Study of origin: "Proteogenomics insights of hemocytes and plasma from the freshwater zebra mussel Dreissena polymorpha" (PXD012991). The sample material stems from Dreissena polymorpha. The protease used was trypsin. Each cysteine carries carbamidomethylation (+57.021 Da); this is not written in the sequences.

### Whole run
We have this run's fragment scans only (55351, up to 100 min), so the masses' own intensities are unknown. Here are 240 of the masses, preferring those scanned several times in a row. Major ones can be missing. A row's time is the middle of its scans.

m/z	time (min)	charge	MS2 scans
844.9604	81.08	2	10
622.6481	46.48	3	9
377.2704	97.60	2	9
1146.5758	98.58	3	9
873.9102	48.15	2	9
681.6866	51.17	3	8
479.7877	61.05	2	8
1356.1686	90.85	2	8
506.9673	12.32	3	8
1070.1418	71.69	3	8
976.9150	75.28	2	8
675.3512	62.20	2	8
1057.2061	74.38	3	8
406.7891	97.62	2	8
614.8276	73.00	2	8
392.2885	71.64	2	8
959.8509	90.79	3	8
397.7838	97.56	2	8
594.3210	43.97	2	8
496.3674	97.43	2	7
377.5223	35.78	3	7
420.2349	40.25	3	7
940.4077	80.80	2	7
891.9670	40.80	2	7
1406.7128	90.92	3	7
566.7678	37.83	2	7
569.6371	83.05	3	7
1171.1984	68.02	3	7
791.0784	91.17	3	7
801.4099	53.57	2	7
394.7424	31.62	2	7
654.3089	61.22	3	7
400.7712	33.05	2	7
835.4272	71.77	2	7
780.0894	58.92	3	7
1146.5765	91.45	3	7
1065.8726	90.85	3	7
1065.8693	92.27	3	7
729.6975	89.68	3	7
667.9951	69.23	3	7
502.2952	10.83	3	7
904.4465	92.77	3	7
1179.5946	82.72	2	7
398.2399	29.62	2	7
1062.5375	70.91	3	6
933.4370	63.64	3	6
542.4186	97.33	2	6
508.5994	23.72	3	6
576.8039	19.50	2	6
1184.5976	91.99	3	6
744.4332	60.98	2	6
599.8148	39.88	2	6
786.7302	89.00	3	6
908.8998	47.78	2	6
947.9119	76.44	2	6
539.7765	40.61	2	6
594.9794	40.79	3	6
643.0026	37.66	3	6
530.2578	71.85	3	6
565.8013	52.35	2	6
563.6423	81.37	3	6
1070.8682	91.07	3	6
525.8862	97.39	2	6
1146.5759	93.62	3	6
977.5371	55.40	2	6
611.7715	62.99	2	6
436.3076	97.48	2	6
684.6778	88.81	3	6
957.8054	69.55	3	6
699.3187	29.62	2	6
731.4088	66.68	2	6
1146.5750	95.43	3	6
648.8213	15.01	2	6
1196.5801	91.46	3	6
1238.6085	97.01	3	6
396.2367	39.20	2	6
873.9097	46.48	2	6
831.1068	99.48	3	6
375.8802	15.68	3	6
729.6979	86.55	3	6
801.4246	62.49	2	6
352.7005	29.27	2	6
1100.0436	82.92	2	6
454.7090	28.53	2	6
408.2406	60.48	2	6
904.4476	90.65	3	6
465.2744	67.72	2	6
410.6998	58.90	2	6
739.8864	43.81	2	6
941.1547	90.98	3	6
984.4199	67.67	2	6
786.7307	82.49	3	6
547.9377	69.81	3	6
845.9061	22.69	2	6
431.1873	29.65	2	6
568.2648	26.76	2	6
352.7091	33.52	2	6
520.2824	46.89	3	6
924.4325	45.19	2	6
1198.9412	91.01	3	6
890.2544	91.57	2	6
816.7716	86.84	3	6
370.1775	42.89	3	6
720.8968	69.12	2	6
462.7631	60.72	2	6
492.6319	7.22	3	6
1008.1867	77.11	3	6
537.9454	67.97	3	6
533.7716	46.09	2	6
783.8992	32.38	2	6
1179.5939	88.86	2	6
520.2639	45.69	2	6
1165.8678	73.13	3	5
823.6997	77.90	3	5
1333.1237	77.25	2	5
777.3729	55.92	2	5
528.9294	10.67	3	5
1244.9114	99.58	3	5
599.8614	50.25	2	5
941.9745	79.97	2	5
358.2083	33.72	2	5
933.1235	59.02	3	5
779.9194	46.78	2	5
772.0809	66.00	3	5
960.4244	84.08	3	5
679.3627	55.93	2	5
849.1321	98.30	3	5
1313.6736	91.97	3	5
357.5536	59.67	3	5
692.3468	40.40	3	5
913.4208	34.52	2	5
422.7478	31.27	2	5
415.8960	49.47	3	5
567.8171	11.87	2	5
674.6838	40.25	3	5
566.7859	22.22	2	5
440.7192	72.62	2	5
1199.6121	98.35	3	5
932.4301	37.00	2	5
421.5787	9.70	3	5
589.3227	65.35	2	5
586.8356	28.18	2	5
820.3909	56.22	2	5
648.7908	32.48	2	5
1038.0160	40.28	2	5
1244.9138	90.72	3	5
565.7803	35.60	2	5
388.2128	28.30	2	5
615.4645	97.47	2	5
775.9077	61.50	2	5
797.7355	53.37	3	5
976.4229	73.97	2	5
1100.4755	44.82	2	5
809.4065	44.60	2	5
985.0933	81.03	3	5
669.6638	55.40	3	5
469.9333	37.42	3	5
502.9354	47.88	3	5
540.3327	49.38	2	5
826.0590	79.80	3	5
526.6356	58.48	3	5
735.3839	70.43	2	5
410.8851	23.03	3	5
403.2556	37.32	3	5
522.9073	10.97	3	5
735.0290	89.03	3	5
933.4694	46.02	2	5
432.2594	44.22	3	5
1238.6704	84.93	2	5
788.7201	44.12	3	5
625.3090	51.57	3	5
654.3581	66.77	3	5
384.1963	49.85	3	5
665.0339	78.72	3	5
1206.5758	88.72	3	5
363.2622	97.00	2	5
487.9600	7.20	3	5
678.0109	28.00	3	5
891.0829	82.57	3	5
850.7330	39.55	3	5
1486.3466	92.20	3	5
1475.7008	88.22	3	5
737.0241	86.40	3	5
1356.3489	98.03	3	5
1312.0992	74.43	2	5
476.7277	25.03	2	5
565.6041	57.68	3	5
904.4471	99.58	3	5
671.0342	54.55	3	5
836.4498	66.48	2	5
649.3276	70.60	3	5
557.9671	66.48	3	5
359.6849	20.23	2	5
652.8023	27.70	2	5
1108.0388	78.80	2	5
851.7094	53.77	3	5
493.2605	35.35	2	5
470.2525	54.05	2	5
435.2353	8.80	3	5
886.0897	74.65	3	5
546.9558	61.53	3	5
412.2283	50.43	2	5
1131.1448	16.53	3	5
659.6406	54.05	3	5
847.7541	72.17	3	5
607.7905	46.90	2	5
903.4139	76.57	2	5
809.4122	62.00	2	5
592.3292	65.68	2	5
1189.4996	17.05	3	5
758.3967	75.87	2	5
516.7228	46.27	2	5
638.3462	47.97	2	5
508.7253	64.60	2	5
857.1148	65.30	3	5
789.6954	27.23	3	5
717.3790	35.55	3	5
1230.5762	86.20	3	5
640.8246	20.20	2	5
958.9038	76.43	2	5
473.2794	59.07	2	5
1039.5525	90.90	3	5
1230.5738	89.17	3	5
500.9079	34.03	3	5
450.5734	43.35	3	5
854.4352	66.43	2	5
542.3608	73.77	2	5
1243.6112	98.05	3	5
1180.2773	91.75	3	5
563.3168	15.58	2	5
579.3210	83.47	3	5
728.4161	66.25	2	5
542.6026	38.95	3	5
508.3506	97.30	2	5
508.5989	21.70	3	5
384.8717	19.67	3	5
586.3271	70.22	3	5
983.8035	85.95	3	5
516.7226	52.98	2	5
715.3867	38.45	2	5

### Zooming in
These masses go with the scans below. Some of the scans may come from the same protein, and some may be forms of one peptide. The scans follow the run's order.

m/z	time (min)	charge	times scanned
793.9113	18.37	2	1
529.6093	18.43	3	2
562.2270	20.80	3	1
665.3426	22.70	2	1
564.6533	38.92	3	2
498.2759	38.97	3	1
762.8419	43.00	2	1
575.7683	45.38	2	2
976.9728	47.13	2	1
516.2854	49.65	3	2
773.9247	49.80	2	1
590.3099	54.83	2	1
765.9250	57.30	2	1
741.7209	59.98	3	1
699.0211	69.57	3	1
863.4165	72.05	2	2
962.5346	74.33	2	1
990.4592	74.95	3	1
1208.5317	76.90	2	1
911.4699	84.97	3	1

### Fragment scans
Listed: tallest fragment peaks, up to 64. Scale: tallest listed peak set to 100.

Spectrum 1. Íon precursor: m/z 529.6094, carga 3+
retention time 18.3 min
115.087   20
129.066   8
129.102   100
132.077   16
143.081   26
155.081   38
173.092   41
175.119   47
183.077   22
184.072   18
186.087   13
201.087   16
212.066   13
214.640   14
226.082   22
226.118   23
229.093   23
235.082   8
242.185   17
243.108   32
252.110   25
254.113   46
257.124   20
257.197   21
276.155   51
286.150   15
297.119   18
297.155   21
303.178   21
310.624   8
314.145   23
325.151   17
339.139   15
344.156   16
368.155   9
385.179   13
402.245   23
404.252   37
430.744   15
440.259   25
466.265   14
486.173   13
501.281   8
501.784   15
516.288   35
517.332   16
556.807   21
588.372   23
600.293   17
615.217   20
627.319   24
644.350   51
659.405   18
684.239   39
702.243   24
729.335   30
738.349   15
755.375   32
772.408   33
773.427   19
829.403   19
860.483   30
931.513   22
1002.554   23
What each peak is: 276.155 (y2); 404.252 (y3); 517.332 (y4); 588.372 (y5); 659.405 (y6); 860.483 (y8); 430.744 (y8 2+); 931.513 (y9); 466.265 (y9 2+); 1002.554 (y10); 501.784 (y10 2+); 201.087 (b2); 556.807 (y11-H2O 2+); 183.077 (b2-H2O); 254.113 (b3-H2O); 325.151 (b4-H2O); 173.092 (a2); 257.124 (internal AAN); 314.145 (internal ANQ); 344.156 (internal AASN)
Best hit: EAAANQAASNAAIKKE
Estimated probability: 99%
Source protein: PABC domain-containing protein (DPMN_187705, A0A9D4DR43)
Likely interfering peptide: NHSM[+15.9949]ESLQQNVQR (3+), giving 175.119 (y1); 252.110 (b2); 303.178 (y2); 339.139 (b3); 402.245 (y3); 486.173 (b4); 516.288 (y4); 615.217 (b5); 644.350 (y5); 772.408 (y6)

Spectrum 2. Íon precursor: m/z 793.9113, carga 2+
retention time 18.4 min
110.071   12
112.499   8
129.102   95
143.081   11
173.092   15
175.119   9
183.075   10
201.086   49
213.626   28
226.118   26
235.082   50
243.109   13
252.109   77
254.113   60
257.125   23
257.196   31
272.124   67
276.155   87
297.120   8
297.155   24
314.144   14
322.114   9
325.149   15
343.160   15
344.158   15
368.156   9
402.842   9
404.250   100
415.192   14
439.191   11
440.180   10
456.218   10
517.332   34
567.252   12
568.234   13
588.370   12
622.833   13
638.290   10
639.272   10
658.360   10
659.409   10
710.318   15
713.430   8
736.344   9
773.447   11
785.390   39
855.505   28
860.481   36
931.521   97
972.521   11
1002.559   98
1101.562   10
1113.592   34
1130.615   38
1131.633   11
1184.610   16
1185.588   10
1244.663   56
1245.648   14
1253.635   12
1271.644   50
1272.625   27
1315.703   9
The same neutral mass as scan 1, at another charge and at about the same time. Shared peaks include scan 1's y2, y3, y4, y5, y6, y8, y9 and y10.
What each peak is: 276.155 (y2); 404.250 (y3); 517.332 (y4); 588.370 (y5); 659.409 (y6); 773.447 (y7); 860.481 (y8); 931.521 (y9); 1002.559 (y10); 1130.615 (y11); 1244.663 (y12); 622.833 (y12 2+); 1315.703 (y13); 658.360 (y13 2+); 201.086 (b2); 272.124 (b3); 343.160 (b4); 1113.592 (y11-NH3); 183.075 (b2-H2O); 254.113 (b3-H2O); 325.149 (b4-H2O); 439.191 (b5-H2O); 440.180 (b5-NH3); 567.252 (b6-H2O); 568.234 (b6-NH3); 638.290 (b7-H2O); 639.272 (b7-NH3); 710.318 (b8-NH3); 173.092 (a2); 785.390 (precursor-NH3 2+); 143.081 (internal AA); 243.109 (internal NQ); 257.125 (internal AAN); 257.196 (internal KK); 314.144 (internal ANQ); 344.158 (internal AASN)
Best hit: EAAANQAASNAAIKKE
Estimated probability: 99%
Source protein: PABC domain-containing protein (DPMN_187705, A0A9D4DR43)

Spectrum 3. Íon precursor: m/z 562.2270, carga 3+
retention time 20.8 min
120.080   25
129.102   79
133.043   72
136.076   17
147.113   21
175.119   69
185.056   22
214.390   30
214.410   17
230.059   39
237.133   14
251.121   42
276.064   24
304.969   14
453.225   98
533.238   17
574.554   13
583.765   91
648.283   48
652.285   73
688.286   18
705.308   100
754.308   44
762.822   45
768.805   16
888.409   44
What each peak is: 175.119 (y1); 652.285 (y5); 453.225 (y7 2+); 533.238 (y8 2+); 583.765 (y9 2+); 648.283 (y10 2+); 705.308 (y11 2+); 762.822 (y12 2+); 276.064 (b2); 888.409 (y7-NH3); 754.308 (y12-NH3 2+); 133.043 (a1); 136.076 (imm(Y))
Best hit: CDNETCPRPGCYR
Estimated probability: 99%
Source protein: Tr-type G domain-containing protein (DPMN_042200, A0A9D4D0E9)

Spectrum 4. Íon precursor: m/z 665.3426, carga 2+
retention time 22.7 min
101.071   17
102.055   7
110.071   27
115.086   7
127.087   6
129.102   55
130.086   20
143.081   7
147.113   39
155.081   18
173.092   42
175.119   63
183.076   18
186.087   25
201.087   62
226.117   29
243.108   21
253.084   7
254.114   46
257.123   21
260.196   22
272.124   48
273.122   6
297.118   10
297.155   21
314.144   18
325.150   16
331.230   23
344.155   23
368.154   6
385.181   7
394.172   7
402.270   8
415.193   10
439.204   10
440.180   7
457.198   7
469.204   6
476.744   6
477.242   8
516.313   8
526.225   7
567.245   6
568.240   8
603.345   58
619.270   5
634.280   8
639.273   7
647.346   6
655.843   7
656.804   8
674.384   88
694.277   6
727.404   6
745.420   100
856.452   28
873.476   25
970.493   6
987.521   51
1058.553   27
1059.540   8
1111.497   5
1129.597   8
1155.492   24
Compared with scan 1, this peptide measures about 257.14 Da lighter. Recurring here: scan 1's b2. Shifted by that mass: scan 1's y3 to 147.113 (y1 here), y4 to 260.196 (y2 here), y5 to 331.230 (y3 here), y6 to 402.270 (y4 here), y8 to 603.345 (y6 here).
What each peak is: 147.113 (y1); 260.196 (y2); 331.230 (y3); 402.270 (y4); 516.313 (y5); 603.345 (y6); 674.384 (y7); 745.420 (y8); 873.476 (y9); 987.521 (y10); 1058.553 (y11); 1129.597 (y12); 201.087 (b2); 272.124 (b3); 457.198 (b5); 129.102 (y1-H2O); 130.086 (y1-NH3); 727.404 (y8-H2O); 856.452 (y9-NH3); 970.493 (y10-NH3); 183.076 (b2-H2O); 254.114 (b3-H2O); 325.150 (b4-H2O); 440.180 (b5-NH3); 567.245 (b6-H2O); 568.240 (b6-NH3); 639.273 (b7-NH3); 102.055 (a1); 173.092 (a2); 115.086 (internal AA-CO); 143.081 (internal AA); 186.087 (internal AN); 243.108 (internal NQ); 257.123 (internal AAN); 273.122 (internal ASN); 314.144 (internal ANQ); 344.155 (internal AASN); 385.181 (internal AANQ); 101.071 (imm(Q))
Best hit: EAAANQAASNAAIK
Estimated probability: 99%
Source protein: PABC domain-containing protein (DPMN_187705, A0A9D4DR43)

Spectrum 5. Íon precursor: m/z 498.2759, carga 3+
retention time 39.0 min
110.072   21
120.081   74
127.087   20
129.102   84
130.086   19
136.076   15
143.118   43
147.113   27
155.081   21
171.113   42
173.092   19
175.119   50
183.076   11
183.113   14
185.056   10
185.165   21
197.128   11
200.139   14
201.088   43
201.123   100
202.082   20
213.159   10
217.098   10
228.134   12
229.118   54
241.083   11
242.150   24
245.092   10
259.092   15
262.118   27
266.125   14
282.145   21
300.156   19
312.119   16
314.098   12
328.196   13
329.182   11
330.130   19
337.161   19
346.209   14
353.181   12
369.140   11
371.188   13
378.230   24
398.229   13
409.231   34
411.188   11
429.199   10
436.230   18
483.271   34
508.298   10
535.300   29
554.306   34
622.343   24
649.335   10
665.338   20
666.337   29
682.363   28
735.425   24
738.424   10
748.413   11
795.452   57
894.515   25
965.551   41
What each peak is: 147.113 (y1); 346.209 (y3); 483.271 (y4); 554.306 (y5); 682.363 (y6); 795.452 (y7); 398.229 (y7 2+); 894.515 (y8); 965.551 (y9); 229.118 (b2); 429.199 (b4); 129.102 (y1-H2O); 130.086 (y1-NH3); 200.139 (y2-H2O); 328.196 (y3-H2O); 329.182 (y3-NH3); 665.338 (y6-NH3); 411.188 (b4-H2O); 201.123 (a2); 242.150 (internal AVA); 282.145 (internal EAV-H2O); 300.156 (internal EAV); 312.119 (internal EEA-H2O); 330.130 (internal EEA); 337.161 (internal QAH); 110.072 (imm(H))
Best hit: VEEAVAVLQAHQAK
Estimated probability: 99%
Source protein: PABC domain-containing protein (DPMN_187705, A0A9D4DR43)

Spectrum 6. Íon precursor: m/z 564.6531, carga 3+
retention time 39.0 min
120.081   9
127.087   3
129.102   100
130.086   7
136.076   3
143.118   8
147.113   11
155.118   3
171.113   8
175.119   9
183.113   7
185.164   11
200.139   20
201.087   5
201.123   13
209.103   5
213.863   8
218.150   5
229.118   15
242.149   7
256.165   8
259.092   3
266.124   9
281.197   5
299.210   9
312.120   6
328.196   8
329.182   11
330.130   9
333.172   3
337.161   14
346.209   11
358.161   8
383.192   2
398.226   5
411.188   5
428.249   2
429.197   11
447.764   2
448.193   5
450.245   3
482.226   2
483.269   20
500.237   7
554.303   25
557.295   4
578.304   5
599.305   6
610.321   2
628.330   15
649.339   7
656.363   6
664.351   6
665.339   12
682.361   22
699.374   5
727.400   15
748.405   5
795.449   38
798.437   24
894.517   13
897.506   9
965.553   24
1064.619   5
Relative to scan 5, this peptide measures about 199.13 Da heavier. Recurring here: scan 5's y3, y4, y5, y6, y7, y7 2+, y8 and y9. Shifted by that mass: scan 5's b2 to 428.249 (b4 here), b4 to 628.330 (b6 here).
What each peak is: 147.113 (y1); 218.150 (y2); 346.209 (y3); 483.269 (y4); 554.303 (y5); 682.361 (y6); 795.449 (y7); 398.226 (y7 2+); 894.517 (y8); 447.764 (y8 2+); 965.553 (y9); 1064.619 (y10); 200.139 (b2); 299.210 (b3); 428.249 (b4); 557.295 (b5); 628.330 (b6); 727.400 (b7); 798.437 (b8); 897.506 (b9); 129.102 (y1-H2O); 130.086 (y1-NH3); 201.123 (y2-NH3); 328.196 (y3-H2O); 329.182 (y3-NH3); 665.339 (y6-NH3); 333.172 (y6-NH3 2+); 183.113 (b2-NH3); 281.197 (b3-H2O); 610.321 (b6-H2O); 143.118 (internal AV-CO); 171.113 (internal AV); 201.087 (internal EA); 209.103 (internal AH); 229.118 (internal VE); 242.149 (internal LQ); 259.092 (internal EE); 266.124 (internal HQ); 312.120 (internal EEA-H2O); 330.130 (internal EEA); 337.161 (internal QAH); 358.161 (internal VEE); 429.197 (internal VEEA); 450.245 (internal LQAH)
Best hit: AKVEEAVAVLQAHQAK
Estimated probability: 99%
Source protein: PABC domain-containing protein (DPMN_187705, A0A9D4DR43)

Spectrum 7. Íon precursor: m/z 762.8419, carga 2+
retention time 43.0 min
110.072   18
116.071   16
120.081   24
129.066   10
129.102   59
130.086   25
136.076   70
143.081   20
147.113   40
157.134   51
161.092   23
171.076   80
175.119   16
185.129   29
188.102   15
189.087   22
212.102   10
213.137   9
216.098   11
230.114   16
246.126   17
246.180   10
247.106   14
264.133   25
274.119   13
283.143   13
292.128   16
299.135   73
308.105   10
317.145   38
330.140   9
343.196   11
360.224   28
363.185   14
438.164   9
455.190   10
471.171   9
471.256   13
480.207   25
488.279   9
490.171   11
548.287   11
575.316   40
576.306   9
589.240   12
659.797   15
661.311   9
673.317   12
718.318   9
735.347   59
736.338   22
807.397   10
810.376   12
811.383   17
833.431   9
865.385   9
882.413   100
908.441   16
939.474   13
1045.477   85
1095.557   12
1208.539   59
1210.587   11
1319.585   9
What each peak is: 147.113 (y1); 246.180 (y2); 360.224 (y3); 488.279 (y4); 575.316 (y5); 735.347 (y6); 882.413 (y7); 1045.477 (y8); 1208.539 (y9); 189.087 (b2); 317.145 (b3); 480.207 (b4); 129.102 (y1-H2O); 130.086 (y1-NH3); 343.196 (y3-NH3); 471.256 (y4-NH3); 718.318 (y6-NH3); 865.385 (y7-NH3); 659.797 (y10-H2O 2+); 171.076 (b2-H2O); 299.135 (b3-H2O); 161.092 (a2); 188.102 (internal SQ-CO); 212.102 (internal TQ-H2O); 216.098 (internal SQ); 230.114 (internal TQ); 264.133 (internal QY-CO); 292.128 (internal QY); 308.105 (internal FC); 330.140 (internal SQN); 455.190 (internal QYY); 471.171 (internal YFC); 490.171 (internal CSQN); 120.081 (imm(F)); 136.076 (imm(Y))
Best hit: STQYYFCSQNVK
Estimated probability: 99%
Source protein: SAM-dependent MTase RsmB/NOP-type domain-containing protein (DPMN_169396, A0A9D4IC68)

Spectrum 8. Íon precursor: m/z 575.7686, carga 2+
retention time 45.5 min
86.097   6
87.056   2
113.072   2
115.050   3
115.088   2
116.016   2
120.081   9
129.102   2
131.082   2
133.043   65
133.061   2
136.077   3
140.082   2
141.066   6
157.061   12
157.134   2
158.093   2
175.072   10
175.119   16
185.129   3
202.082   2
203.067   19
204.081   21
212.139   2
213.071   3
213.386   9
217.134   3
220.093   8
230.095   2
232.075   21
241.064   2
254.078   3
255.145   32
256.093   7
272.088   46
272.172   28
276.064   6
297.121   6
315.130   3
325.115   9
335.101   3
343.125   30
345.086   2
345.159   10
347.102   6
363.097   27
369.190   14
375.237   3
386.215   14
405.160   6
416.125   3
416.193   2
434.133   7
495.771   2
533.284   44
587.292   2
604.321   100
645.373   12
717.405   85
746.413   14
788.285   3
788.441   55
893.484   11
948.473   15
What each peak is: 175.119 (y1); 272.172 (y2); 386.215 (y3); 533.284 (y4); 604.321 (y5); 717.405 (y6); 788.441 (y7); 948.473 (y8); 203.067 (b2); 363.097 (b3); 434.133 (b4); 158.093 (y1-NH3); 255.145 (y2-NH3); 369.190 (y3-NH3); 587.292 (y5-NH3); 345.086 (b3-H2O); 416.125 (b4-H2O); 175.072 (a2); 335.101 (a3); 157.134 (internal AL-CO); 185.129 (internal AL); 204.081 (internal CA-CO); 232.075 (internal CA); 276.064 (internal DC); 345.159 (internal CAL); 347.102 (internal DCA); 86.097 (imm(L/I)); 87.056 (imm(N)); 120.081 (imm(F)); 133.043 (imm(C(cam)))
Best hit: SDCALAFNPR
Estimated probability: 99%
Source protein: Galectin (DPMN_130760, A0A9D4H5P5)

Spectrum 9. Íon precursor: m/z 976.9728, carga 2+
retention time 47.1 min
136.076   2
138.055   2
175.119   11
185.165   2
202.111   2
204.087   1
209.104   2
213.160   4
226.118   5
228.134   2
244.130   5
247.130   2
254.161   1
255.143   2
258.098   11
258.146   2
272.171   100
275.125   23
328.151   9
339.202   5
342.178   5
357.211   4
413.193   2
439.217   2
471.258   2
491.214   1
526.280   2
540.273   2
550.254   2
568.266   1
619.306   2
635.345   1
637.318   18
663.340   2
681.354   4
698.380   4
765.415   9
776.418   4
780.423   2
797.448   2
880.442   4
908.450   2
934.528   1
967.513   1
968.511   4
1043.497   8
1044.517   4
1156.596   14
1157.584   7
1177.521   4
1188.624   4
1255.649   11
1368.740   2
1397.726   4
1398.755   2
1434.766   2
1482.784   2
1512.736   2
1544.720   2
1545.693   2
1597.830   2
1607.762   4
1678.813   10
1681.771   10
What each peak is: 175.119 (y1); 272.171 (y2); 1177.521 (y11); 1607.762 (y15); 1678.813 (y16); 908.450 (y17 2+); 275.125 (b2); 550.254 (b5); 663.340 (b6); 776.418 (b7); 1681.771 (b16); 254.161 (y2-H2O); 255.143 (y2-NH3); 328.151 (b3-H2O); 247.130 (a2); 635.345 (a6); 209.104 (internal HA); 413.193 (internal HAGF)
Best hit: HHAGFLISLQCGGSTDPR
Estimated probability: 90%
Source protein: Galectin (DPMN_130760, A0A9D4H5P5)
Likely interfering peptide: DKLNNLVLYDKPTYEK (2+), giving 244.130 (b2); 357.211 (b3); 439.217 (y3); 471.258 (b4); 637.318 (y5); 698.380 (b6); 765.415 (y6); 797.448 (b7); 880.442 (y7); 1043.497 (y8); 1188.624 (b10); 1255.649 (y10); 1368.740 (y11); 1482.784 (y12)

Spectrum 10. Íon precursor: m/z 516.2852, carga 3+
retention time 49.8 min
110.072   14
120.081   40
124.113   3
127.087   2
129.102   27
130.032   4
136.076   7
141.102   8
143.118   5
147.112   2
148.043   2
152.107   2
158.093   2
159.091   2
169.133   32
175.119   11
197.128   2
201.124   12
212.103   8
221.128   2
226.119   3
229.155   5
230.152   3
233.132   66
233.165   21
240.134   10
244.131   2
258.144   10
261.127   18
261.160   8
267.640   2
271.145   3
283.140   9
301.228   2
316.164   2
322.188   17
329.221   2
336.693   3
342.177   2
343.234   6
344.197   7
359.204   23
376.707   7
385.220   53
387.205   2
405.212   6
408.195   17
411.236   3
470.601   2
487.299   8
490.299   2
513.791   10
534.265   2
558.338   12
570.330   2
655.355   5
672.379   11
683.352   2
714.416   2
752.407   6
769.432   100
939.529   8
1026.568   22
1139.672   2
What each peak is: 175.119 (y1); 359.204 (y3); 487.299 (y4); 558.338 (y5); 672.379 (y6); 336.693 (y6 2+); 769.432 (y7); 385.220 (y7 2+); 939.529 (y9); 1026.568 (y10); 513.791 (y10 2+); 570.330 (y11 2+); 261.127 (b2); 408.195 (b3); 158.093 (y1-NH3); 342.177 (y3-NH3); 655.355 (y6-NH3); 752.407 (y7-NH3); 376.707 (y7-NH3 2+); 197.128 (b2-CH4SO); 344.197 (b3-CH4SO); 714.416 (b7-CH4SO); 233.132 (a2); 201.124 (internal IS); 212.103 (internal PN); 233.165 (internal IF-CO); 240.134 (internal ISG-H2O); 258.144 (internal ISG); 261.160 (internal IF); 283.140 (internal PNA); 405.212 (internal FISG); 411.236 (internal PNAK); 120.081 (imm(F))
Best hit: M[+15.9949]IFISGIPNAKPSR
Estimated probability: 99%
Source protein: Galectin (DPMN_130760, A0A9D4H5P5)

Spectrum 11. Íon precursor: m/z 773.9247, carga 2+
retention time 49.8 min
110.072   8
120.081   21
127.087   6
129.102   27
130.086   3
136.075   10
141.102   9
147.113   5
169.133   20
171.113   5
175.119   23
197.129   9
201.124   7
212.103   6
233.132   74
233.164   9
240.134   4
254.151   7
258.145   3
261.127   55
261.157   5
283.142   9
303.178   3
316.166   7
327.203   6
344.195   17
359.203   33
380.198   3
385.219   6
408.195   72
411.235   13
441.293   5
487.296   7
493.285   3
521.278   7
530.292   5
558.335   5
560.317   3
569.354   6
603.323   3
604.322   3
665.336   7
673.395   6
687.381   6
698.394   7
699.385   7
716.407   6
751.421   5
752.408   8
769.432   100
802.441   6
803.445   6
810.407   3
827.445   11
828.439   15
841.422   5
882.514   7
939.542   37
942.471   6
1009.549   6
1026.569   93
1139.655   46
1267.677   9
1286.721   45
The same neutral mass as scan 10, in a different charge state and at about the same time. Shared peaks include that scan's y1, y3, y4, y5, y7, y7 2+, y9 and y10.
What each peak is: 175.119 (y1); 359.203 (y3); 487.296 (y4); 558.335 (y5); 769.432 (y7); 385.219 (y7 2+); 882.514 (y8); 939.542 (y9); 1026.569 (y10); 1139.655 (y11); 1286.721 (y12); 261.127 (b2); 408.195 (b3); 521.278 (b4); 665.336 (b6); 751.421 (y7-H2O); 752.408 (y7-NH3); 1009.549 (y10-NH3); 197.129 (b2-CH4SO); 344.195 (b3-CH4SO); 1267.677 (b12-H2O); 233.132 (a2); 380.198 (a3); 493.285 (a4); 171.113 (internal GI); 201.124 (internal IS); 212.103 (internal PN); 233.164 (internal IF-CO); 240.134 (internal ISG-H2O); 258.145 (internal ISG); 261.157 (internal IF); 283.142 (internal PNA); 411.235 (internal PNAK); 120.081 (imm(F))
Best hit: M[+15.9949]IFISGIPNAKPSR
Estimated probability: 99%
Source protein: Galectin (DPMN_130760, A0A9D4H5P5)

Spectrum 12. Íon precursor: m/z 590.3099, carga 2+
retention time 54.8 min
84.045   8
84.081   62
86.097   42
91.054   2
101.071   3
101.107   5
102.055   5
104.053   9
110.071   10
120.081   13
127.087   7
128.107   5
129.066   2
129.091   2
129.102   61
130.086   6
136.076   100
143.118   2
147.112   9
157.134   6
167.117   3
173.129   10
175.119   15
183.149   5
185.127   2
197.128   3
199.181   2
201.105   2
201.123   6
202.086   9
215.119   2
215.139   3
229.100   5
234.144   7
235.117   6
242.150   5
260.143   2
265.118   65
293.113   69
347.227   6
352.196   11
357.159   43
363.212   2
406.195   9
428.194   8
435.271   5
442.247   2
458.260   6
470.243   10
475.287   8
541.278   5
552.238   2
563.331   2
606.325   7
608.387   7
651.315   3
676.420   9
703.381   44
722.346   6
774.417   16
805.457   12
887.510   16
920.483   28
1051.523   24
What each peak is: 147.112 (y1); 234.144 (y2); 347.227 (y3); 475.287 (y4); 606.325 (y5); 703.381 (y6); 352.196 (y6 2+); 774.417 (y7); 887.510 (y8); 293.113 (b2); 406.195 (b3); 129.102 (y1-H2O); 130.086 (y1-NH3); 458.260 (y4-NH3); 265.118 (a2); 157.134 (internal LA-CO); 173.129 (internal IS-CO); 185.127 (internal LA); 201.105 (internal PM-CO); 201.123 (internal IS); 229.100 (internal PM); 242.150 (internal QI); 357.159 (internal PMQ); 428.194 (internal APMQ); 470.243 (internal PMQI); 84.045 (imm(E-H2O)); 84.081 (imm(K-NH3)); 86.097 (imm(L/I)); 101.071 (imm(Q)); 101.107 (imm(K)); 102.055 (imm(E)); 104.053 (imm(M)); 136.076 (imm(Y))
Best hit: YELAPMQISK
Estimated probability: 99%
Source protein: SAM-dependent MTase RsmB/NOP-type domain-containing protein (DPMN_169396, A0A9D4IC68)

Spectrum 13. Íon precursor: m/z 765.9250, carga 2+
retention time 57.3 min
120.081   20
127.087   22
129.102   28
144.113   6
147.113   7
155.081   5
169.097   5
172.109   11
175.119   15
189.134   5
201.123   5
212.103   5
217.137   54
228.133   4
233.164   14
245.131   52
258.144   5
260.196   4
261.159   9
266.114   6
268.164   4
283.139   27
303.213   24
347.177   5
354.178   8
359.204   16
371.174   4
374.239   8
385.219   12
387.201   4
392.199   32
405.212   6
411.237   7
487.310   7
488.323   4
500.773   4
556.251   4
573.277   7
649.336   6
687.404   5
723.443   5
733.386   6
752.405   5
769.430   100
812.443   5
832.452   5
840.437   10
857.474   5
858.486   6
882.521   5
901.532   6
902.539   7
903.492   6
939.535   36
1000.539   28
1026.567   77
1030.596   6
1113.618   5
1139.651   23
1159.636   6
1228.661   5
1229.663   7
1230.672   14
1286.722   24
Compared with scan 10, the neutral mass is about 16.00 Da lighter. The peaks in common include that scan's y1, y3, y7, y7 2+, y9 and y10. Shifted by that mass: scan 10's b2 to 245.131, b3 to 392.199.
What each peak is: 175.119 (y1); 359.204 (y3); 769.430 (y7); 385.219 (y7 2+); 882.521 (y8); 939.535 (y9); 1026.567 (y10); 1139.651 (y11); 1286.722 (y12); 245.131 (b2); 392.199 (b3); 649.336 (b6); 752.405 (y7-NH3); 217.137 (a2); 201.123 (internal IS); 212.103 (internal PN); 233.164 (internal IF-CO); 258.144 (internal ISG); 261.159 (internal IF); 268.164 (internal GIP); 283.139 (internal PNA); 405.212 (internal FISG); 411.237 (internal PNAK); 120.081 (imm(F))
Best hit: MIFISGIPNAKPSR
Estimated probability: 99%
Source protein: Galectin (DPMN_130760, A0A9D4H5P5)

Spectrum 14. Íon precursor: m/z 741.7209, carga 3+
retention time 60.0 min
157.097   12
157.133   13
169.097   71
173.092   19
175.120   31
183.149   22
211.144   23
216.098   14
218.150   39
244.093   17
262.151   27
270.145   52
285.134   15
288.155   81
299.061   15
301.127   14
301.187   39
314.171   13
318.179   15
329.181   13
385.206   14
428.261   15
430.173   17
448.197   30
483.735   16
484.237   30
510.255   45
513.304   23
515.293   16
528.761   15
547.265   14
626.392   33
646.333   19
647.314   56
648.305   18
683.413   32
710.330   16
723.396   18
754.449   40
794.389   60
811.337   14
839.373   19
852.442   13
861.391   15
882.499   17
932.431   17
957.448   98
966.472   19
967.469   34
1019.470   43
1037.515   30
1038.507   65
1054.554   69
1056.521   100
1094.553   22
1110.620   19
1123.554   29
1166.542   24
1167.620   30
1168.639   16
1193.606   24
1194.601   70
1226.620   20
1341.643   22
What each peak is: 218.150 (y2); 510.255 (y4); 647.314 (y5); 794.389 (y6); 957.448 (y7); 1056.521 (y8); 528.761 (y8 2+); 1226.620 (y10); 1341.643 (y11); 513.304 (b5); 626.392 (b6); 683.413 (b7); 754.449 (b8); 882.499 (b9); 1054.554 (b11); 1167.620 (b12); 329.181 (y3-H2O); 1038.507 (y8-H2O); 1037.515 (b11-NH3); 216.098 (internal QD-CO); 244.093 (internal QD); 285.134 (internal FH); 301.127 (internal HY); 314.171 (internal ALE); 385.206 (internal ALEA); 430.173 (internal HYE); 448.197 (internal YFH); 547.265 (internal VYFH)
Best hit: KALEALGAQDGIVYFHYEAK
Estimated probability: 99%
Source protein: SAM-dependent MTase RsmB/NOP-type domain-containing protein (DPMN_169396, A0A9D4IC68)

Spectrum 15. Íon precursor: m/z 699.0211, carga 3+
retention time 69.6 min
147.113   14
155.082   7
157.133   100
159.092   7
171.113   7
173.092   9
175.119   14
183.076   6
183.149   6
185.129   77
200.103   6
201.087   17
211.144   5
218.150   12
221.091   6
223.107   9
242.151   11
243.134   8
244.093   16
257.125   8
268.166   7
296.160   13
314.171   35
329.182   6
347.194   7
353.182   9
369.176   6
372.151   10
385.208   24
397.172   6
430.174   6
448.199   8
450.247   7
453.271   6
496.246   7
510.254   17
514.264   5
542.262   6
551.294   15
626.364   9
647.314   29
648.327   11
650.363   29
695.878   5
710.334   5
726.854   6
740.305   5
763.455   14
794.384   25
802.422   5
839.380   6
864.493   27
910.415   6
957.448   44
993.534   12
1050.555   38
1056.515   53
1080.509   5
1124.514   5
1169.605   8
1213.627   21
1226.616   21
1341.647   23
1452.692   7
Against scan 14, this peptide measures about 128.10 Da lighter. Shared peaks include scan 14's y2, y4, y5, y6, y7, y8, y10 and y11. Moved by the same mass: scan 14's b5 to 385.208 (b4 here).
What each peak is: 147.113 (y1); 218.150 (y2); 347.194 (y3); 510.254 (y4); 647.314 (y5); 794.384 (y6); 957.448 (y7); 1056.515 (y8); 1169.605 (y9); 1226.616 (y10); 1341.647 (y11); 185.129 (b2); 314.171 (b3); 385.208 (b4); 329.182 (y3-H2O); 1452.692 (y12-NH3); 296.160 (b3-H2O); 157.133 (a2); 171.113 (internal LG); 173.092 (internal EA-CO); 183.076 (internal EA-H2O); 200.103 (internal AQ); 201.087 (internal EA); 242.151 (internal ALG); 243.134 (internal LE); 244.093 (internal QD); 257.125 (internal GAQ); 372.151 (internal GAQD); 430.174 (internal HYE); 448.199 (internal YFH)
Best hit: ALEALGAQDGIVYFHYEAK
Estimated probability: 99%
Source protein: SAM-dependent MTase RsmB/NOP-type domain-containing protein (DPMN_169396, A0A9D4IC68)

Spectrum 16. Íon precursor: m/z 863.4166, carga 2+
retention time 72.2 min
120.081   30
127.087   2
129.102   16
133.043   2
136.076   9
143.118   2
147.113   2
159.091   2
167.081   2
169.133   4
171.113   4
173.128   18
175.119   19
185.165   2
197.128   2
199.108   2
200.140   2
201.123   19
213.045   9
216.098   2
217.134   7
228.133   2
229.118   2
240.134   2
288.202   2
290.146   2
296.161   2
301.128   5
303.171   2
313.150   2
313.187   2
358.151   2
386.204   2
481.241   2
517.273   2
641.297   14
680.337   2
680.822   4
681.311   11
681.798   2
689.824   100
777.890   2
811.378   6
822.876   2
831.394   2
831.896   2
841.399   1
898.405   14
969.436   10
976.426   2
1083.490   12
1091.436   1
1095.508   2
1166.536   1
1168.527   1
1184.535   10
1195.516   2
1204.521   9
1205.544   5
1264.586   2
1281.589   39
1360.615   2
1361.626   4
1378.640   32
What each peak is: 175.119 (y1); 290.146 (y2); 517.273 (y4); 680.337 (y5); 811.378 (y6); 898.405 (y7); 969.436 (y8); 1083.490 (y9); 1184.535 (y10); 1281.589 (y11); 641.297 (y11 2+); 1378.640 (y12); 689.824 (y12 2+); 201.123 (b2); 386.204 (y3-NH3); 1361.626 (y12-NH3); 680.822 (y12-H2O 2+); 681.311 (y12-NH3 2+); 173.128 (a2); 171.113 (internal PT-CO); 199.108 (internal PT); 200.140 (internal NL-CO); 216.098 (internal TN); 228.133 (internal NL); 229.118 (internal LD); 296.161 (internal PPT); 313.150 (internal PTN); 481.241 (internal PPTNA); 120.081 (imm(F)); 136.076 (imm(Y))
Best hit: SLFPPTNASMYNLDR
Estimated probability: 99%
Source protein: SAM-dependent MTase RsmB/NOP-type domain-containing protein (DPMN_169396, A0A9D4IC68)

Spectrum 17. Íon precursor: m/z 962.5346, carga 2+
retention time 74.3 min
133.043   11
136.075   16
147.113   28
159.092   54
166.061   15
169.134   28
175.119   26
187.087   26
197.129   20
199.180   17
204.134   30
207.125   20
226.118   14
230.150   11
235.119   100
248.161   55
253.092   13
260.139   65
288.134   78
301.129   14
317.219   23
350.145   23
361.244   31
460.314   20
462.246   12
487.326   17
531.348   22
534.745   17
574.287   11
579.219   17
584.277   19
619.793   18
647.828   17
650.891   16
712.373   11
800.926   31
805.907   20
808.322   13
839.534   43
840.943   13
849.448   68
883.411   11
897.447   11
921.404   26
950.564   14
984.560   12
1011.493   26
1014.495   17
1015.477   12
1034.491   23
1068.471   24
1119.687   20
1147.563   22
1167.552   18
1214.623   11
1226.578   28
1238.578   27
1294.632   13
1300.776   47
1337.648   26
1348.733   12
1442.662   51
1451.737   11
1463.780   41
What each peak is: 147.113 (y1); 248.161 (y2); 361.244 (y3); 460.314 (y4); 531.348 (y5); 1119.687 (y11); 1348.733 (y13); 1463.780 (y14); 800.926 (y15 2+); 849.448 (y16 2+); 1034.491 (b10); 1147.563 (b11); 574.287 (b11 2+); 1294.632 (b12); 647.828 (b12 2+); 230.150 (y2-H2O); 840.943 (y16-NH3 2+); 199.180 (a2); 350.145 (internal PHD); 579.219 (internal PHDND)
Best hit: ILPHDNDTGALFVAVITK
Estimated probability: 99%
Source protein: SAM-dependent MTase RsmB/NOP-type domain-containing protein (DPMN_169396, A0A9D4IC68)

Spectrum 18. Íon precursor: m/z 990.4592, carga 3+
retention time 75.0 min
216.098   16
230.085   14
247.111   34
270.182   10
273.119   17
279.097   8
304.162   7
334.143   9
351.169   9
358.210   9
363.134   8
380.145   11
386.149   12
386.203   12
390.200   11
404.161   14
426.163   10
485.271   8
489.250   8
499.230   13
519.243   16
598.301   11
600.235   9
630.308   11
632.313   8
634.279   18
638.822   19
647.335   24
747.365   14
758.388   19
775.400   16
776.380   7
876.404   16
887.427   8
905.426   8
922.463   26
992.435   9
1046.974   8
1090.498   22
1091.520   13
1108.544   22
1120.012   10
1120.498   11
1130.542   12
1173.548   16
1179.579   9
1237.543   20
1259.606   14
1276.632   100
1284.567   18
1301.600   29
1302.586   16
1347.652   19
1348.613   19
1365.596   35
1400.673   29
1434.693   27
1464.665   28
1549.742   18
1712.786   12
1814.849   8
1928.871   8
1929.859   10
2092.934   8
What each peak is: 390.200 (y3); 519.243 (y4); 647.335 (y5); 775.400 (y6); 922.463 (y7); 1108.544 (y8); 1179.579 (y9); 1276.632 (y10); 638.822 (y10 2+); 1347.652 (y11); 1434.693 (y12); 1549.742 (y13); 1712.786 (y14); 1928.871 (y16); 1120.012 (y18 2+); 247.111 (b2); 334.143 (b3); 632.313 (b6); 630.308 (y5-NH3); 905.426 (y7-NH3); 1091.520 (y8-NH3); 1259.606 (y10-NH3); 216.098 (internal SQ); 270.182 (internal GLV); 273.119 (internal SQG); 279.097 (internal YD); 363.134 (internal M[+15.9949]SQ); 380.145 (internal YDT); 386.203 (internal QKE); 1929.859 (y16 13C)
Best hit: VM[+15.9949]SQGLVFYDTYDSAPAWFQKENEK
Estimated probability: 99%
Source protein: SAM-dependent MTase RsmB/NOP-type domain-containing protein (DPMN_169396, A0A9D4IC68)

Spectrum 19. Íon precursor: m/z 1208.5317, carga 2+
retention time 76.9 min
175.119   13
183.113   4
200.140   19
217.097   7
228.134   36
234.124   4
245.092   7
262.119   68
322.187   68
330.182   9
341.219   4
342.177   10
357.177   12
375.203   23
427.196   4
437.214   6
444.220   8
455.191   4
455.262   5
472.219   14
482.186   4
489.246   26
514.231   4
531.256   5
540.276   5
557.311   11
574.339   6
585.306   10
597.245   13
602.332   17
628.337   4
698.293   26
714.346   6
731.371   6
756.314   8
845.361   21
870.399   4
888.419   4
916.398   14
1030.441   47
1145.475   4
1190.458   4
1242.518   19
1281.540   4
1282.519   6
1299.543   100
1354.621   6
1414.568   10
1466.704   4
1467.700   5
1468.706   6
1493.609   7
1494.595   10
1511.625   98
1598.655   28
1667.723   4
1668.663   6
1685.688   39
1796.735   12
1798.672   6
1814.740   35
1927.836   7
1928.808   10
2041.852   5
What each peak is: 175.119 (y1); 322.187 (y2); 437.214 (y3); 597.245 (y4); 698.293 (y5); 845.361 (y6); 916.398 (y7); 1030.441 (y8); 1145.475 (y9); 1242.518 (y10); 1299.543 (y11); 1414.568 (y12); 1511.625 (y13); 756.314 (y13 2+); 1598.655 (y14); 1685.688 (y15); 1814.740 (y16); 2041.852 (y18); 262.119 (b2); 375.203 (b3); 489.246 (b4); 602.332 (b5); 731.371 (b6); 1281.540 (y11-H2O); 1282.519 (y11-NH3); 1493.609 (y13-H2O); 1494.595 (y13-NH3); 1668.663 (y15-NH3); 245.092 (b2-NH3); 472.219 (b4-NH3); 585.306 (b5-NH3); 714.346 (b6-NH3); 234.124 (a2); 574.339 (a5); 200.140 (internal NI-CO); 228.134 (internal NI); 341.219 (internal INI); 342.177 (internal NIN); 357.177 (internal NIE); 455.262 (internal NINI); 482.186 (internal PDGPD)
Best hit: FNINIESSPDGPDNAFTCDFR
Estimated probability: 99%
Source protein: Galectin (DPMN_130760, A0A9D4H5P5)

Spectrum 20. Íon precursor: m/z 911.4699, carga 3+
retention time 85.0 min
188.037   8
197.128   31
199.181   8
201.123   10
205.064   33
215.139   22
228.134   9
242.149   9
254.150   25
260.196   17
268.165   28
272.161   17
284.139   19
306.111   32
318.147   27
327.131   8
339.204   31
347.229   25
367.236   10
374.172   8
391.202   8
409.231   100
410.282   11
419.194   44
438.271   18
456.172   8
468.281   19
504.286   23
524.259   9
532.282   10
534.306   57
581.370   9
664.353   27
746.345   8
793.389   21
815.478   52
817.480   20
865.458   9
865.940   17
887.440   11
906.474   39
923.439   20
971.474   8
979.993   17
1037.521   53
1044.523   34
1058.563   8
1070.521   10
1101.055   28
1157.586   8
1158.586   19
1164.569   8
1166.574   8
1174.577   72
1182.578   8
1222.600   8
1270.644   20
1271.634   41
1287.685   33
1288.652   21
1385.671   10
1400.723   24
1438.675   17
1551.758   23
What each peak is: 260.196 (y2); 347.229 (y3); 664.353 (y6); 793.389 (y7); 906.474 (y8); 1037.521 (y9); 1174.577 (y10); 1287.685 (y11); 1400.723 (y12); 865.940 (y15 2+); 923.439 (y16 2+); 979.993 (y17 2+); 1044.523 (y18 2+); 1101.055 (y19 2+); 1157.586 (y20 2+); 215.139 (b2); 272.161 (b3); 419.194 (b4); 532.282 (b5); 1270.644 (y11-NH3); 971.474 (y17-NH3 2+); 1222.600 (y21-NH3 2+); 197.128 (b2-H2O); 254.150 (b3-H2O); 468.281 (b5-CH4SO); 581.370 (b6-CH4SO); 391.202 (a4); 504.286 (a5); 201.123 (internal SL); 205.064 (internal GM[+15.9949]); 306.111 (internal TGM[+15.9949]); 318.147 (internal GM[+15.9949]L); 374.172 (internal MLE)
Best hit: ITGM[+15.9949]LLEIDNSELLHMLESTESLK
Estimated probability: 90%
Source protein: PABC domain-containing protein (DPMN_187705, A0A9D4DR43)

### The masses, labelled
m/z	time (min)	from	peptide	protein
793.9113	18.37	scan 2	EAAANQAASNAAIKKE	PABC domain-containing protein (A0A9D4DR43)
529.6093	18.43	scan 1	EAAANQAASNAAIKKE	PABC domain-containing protein (A0A9D4DR43)
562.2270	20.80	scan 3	CDNETCPRPGCYR	Tr-type G domain-containing protein (A0A9D4D0E9)
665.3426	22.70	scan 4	EAAANQAASNAAIK	PABC domain-containing protein (A0A9D4DR43)
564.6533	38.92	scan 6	AKVEEAVAVLQAHQAK	PABC domain-containing protein (A0A9D4DR43)
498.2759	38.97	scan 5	VEEAVAVLQAHQAK	PABC domain-containing protein (A0A9D4DR43)
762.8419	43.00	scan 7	STQYYFCSQNVK	SAM-dependent MTase RsmB/NOP-type domain-containing protein (A0A9D4IC68)
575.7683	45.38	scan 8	SDCALAFNPR	Galectin (A0A9D4H5P5)
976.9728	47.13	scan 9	HHAGFLISLQCGGSTDPR	Galectin (A0A9D4H5P5)
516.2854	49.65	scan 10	M[+15.9949]IFISGIPNAKPSR	Galectin (A0A9D4H5P5)
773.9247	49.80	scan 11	M[+15.9949]IFISGIPNAKPSR	Galectin (A0A9D4H5P5)
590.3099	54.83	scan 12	YELAPMQISK	SAM-dependent MTase RsmB/NOP-type domain-containing protein (A0A9D4IC68)
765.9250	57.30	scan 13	MIFISGIPNAKPSR	Galectin (A0A9D4H5P5)
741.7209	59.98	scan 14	KALEALGAQDGIVYFHYEAK	SAM-dependent MTase RsmB/NOP-type domain-containing protein (A0A9D4IC68)
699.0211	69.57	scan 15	ALEALGAQDGIVYFHYEAK	SAM-dependent MTase RsmB/NOP-type domain-containing protein (A0A9D4IC68)
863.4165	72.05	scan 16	SLFPPTNASMYNLDR	SAM-dependent MTase RsmB/NOP-type domain-containing protein (A0A9D4IC68)
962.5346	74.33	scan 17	ILPHDNDTGALFVAVITK	SAM-dependent MTase RsmB/NOP-type domain-containing protein (A0A9D4IC68)
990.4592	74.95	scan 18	VM[+15.9949]SQGLVFYDTYDSAPAWFQKENEK	SAM-dependent MTase RsmB/NOP-type domain-containing protein (A0A9D4IC68)
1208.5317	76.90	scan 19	FNINIESSPDGPDNAFTCDFR	Galectin (A0A9D4H5P5)
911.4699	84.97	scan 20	ITGM[+15.9949]LLEIDNSELLHMLESTESLK	PABC domain-containing protein (A0A9D4DR43)

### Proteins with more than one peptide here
- Scans 1, 2, 4, 5, 6 and 20: 5 peptides of PABC domain-containing protein (DPMN_187705, A0A9D4DR43). These scans cover residues 81-136 of its 136 residues.
- Scans 7, 12, 14, 15, 16, 17 and 18: 7 peptides of SAM-dependent MTase RsmB/NOP-type domain-containing protein (DPMN_169396, A0A9D4IC68). These scans cover residues 358-397, 401-418, 494-503, 558-569 and 646-665 of its 721 residues.
- Scans 8, 9, 10, 11, 13 and 19: 4 peptides of Galectin (DPMN_130760, A0A9D4H5P5). These scans cover residues 35-62 and 185-219 of its 307 residues.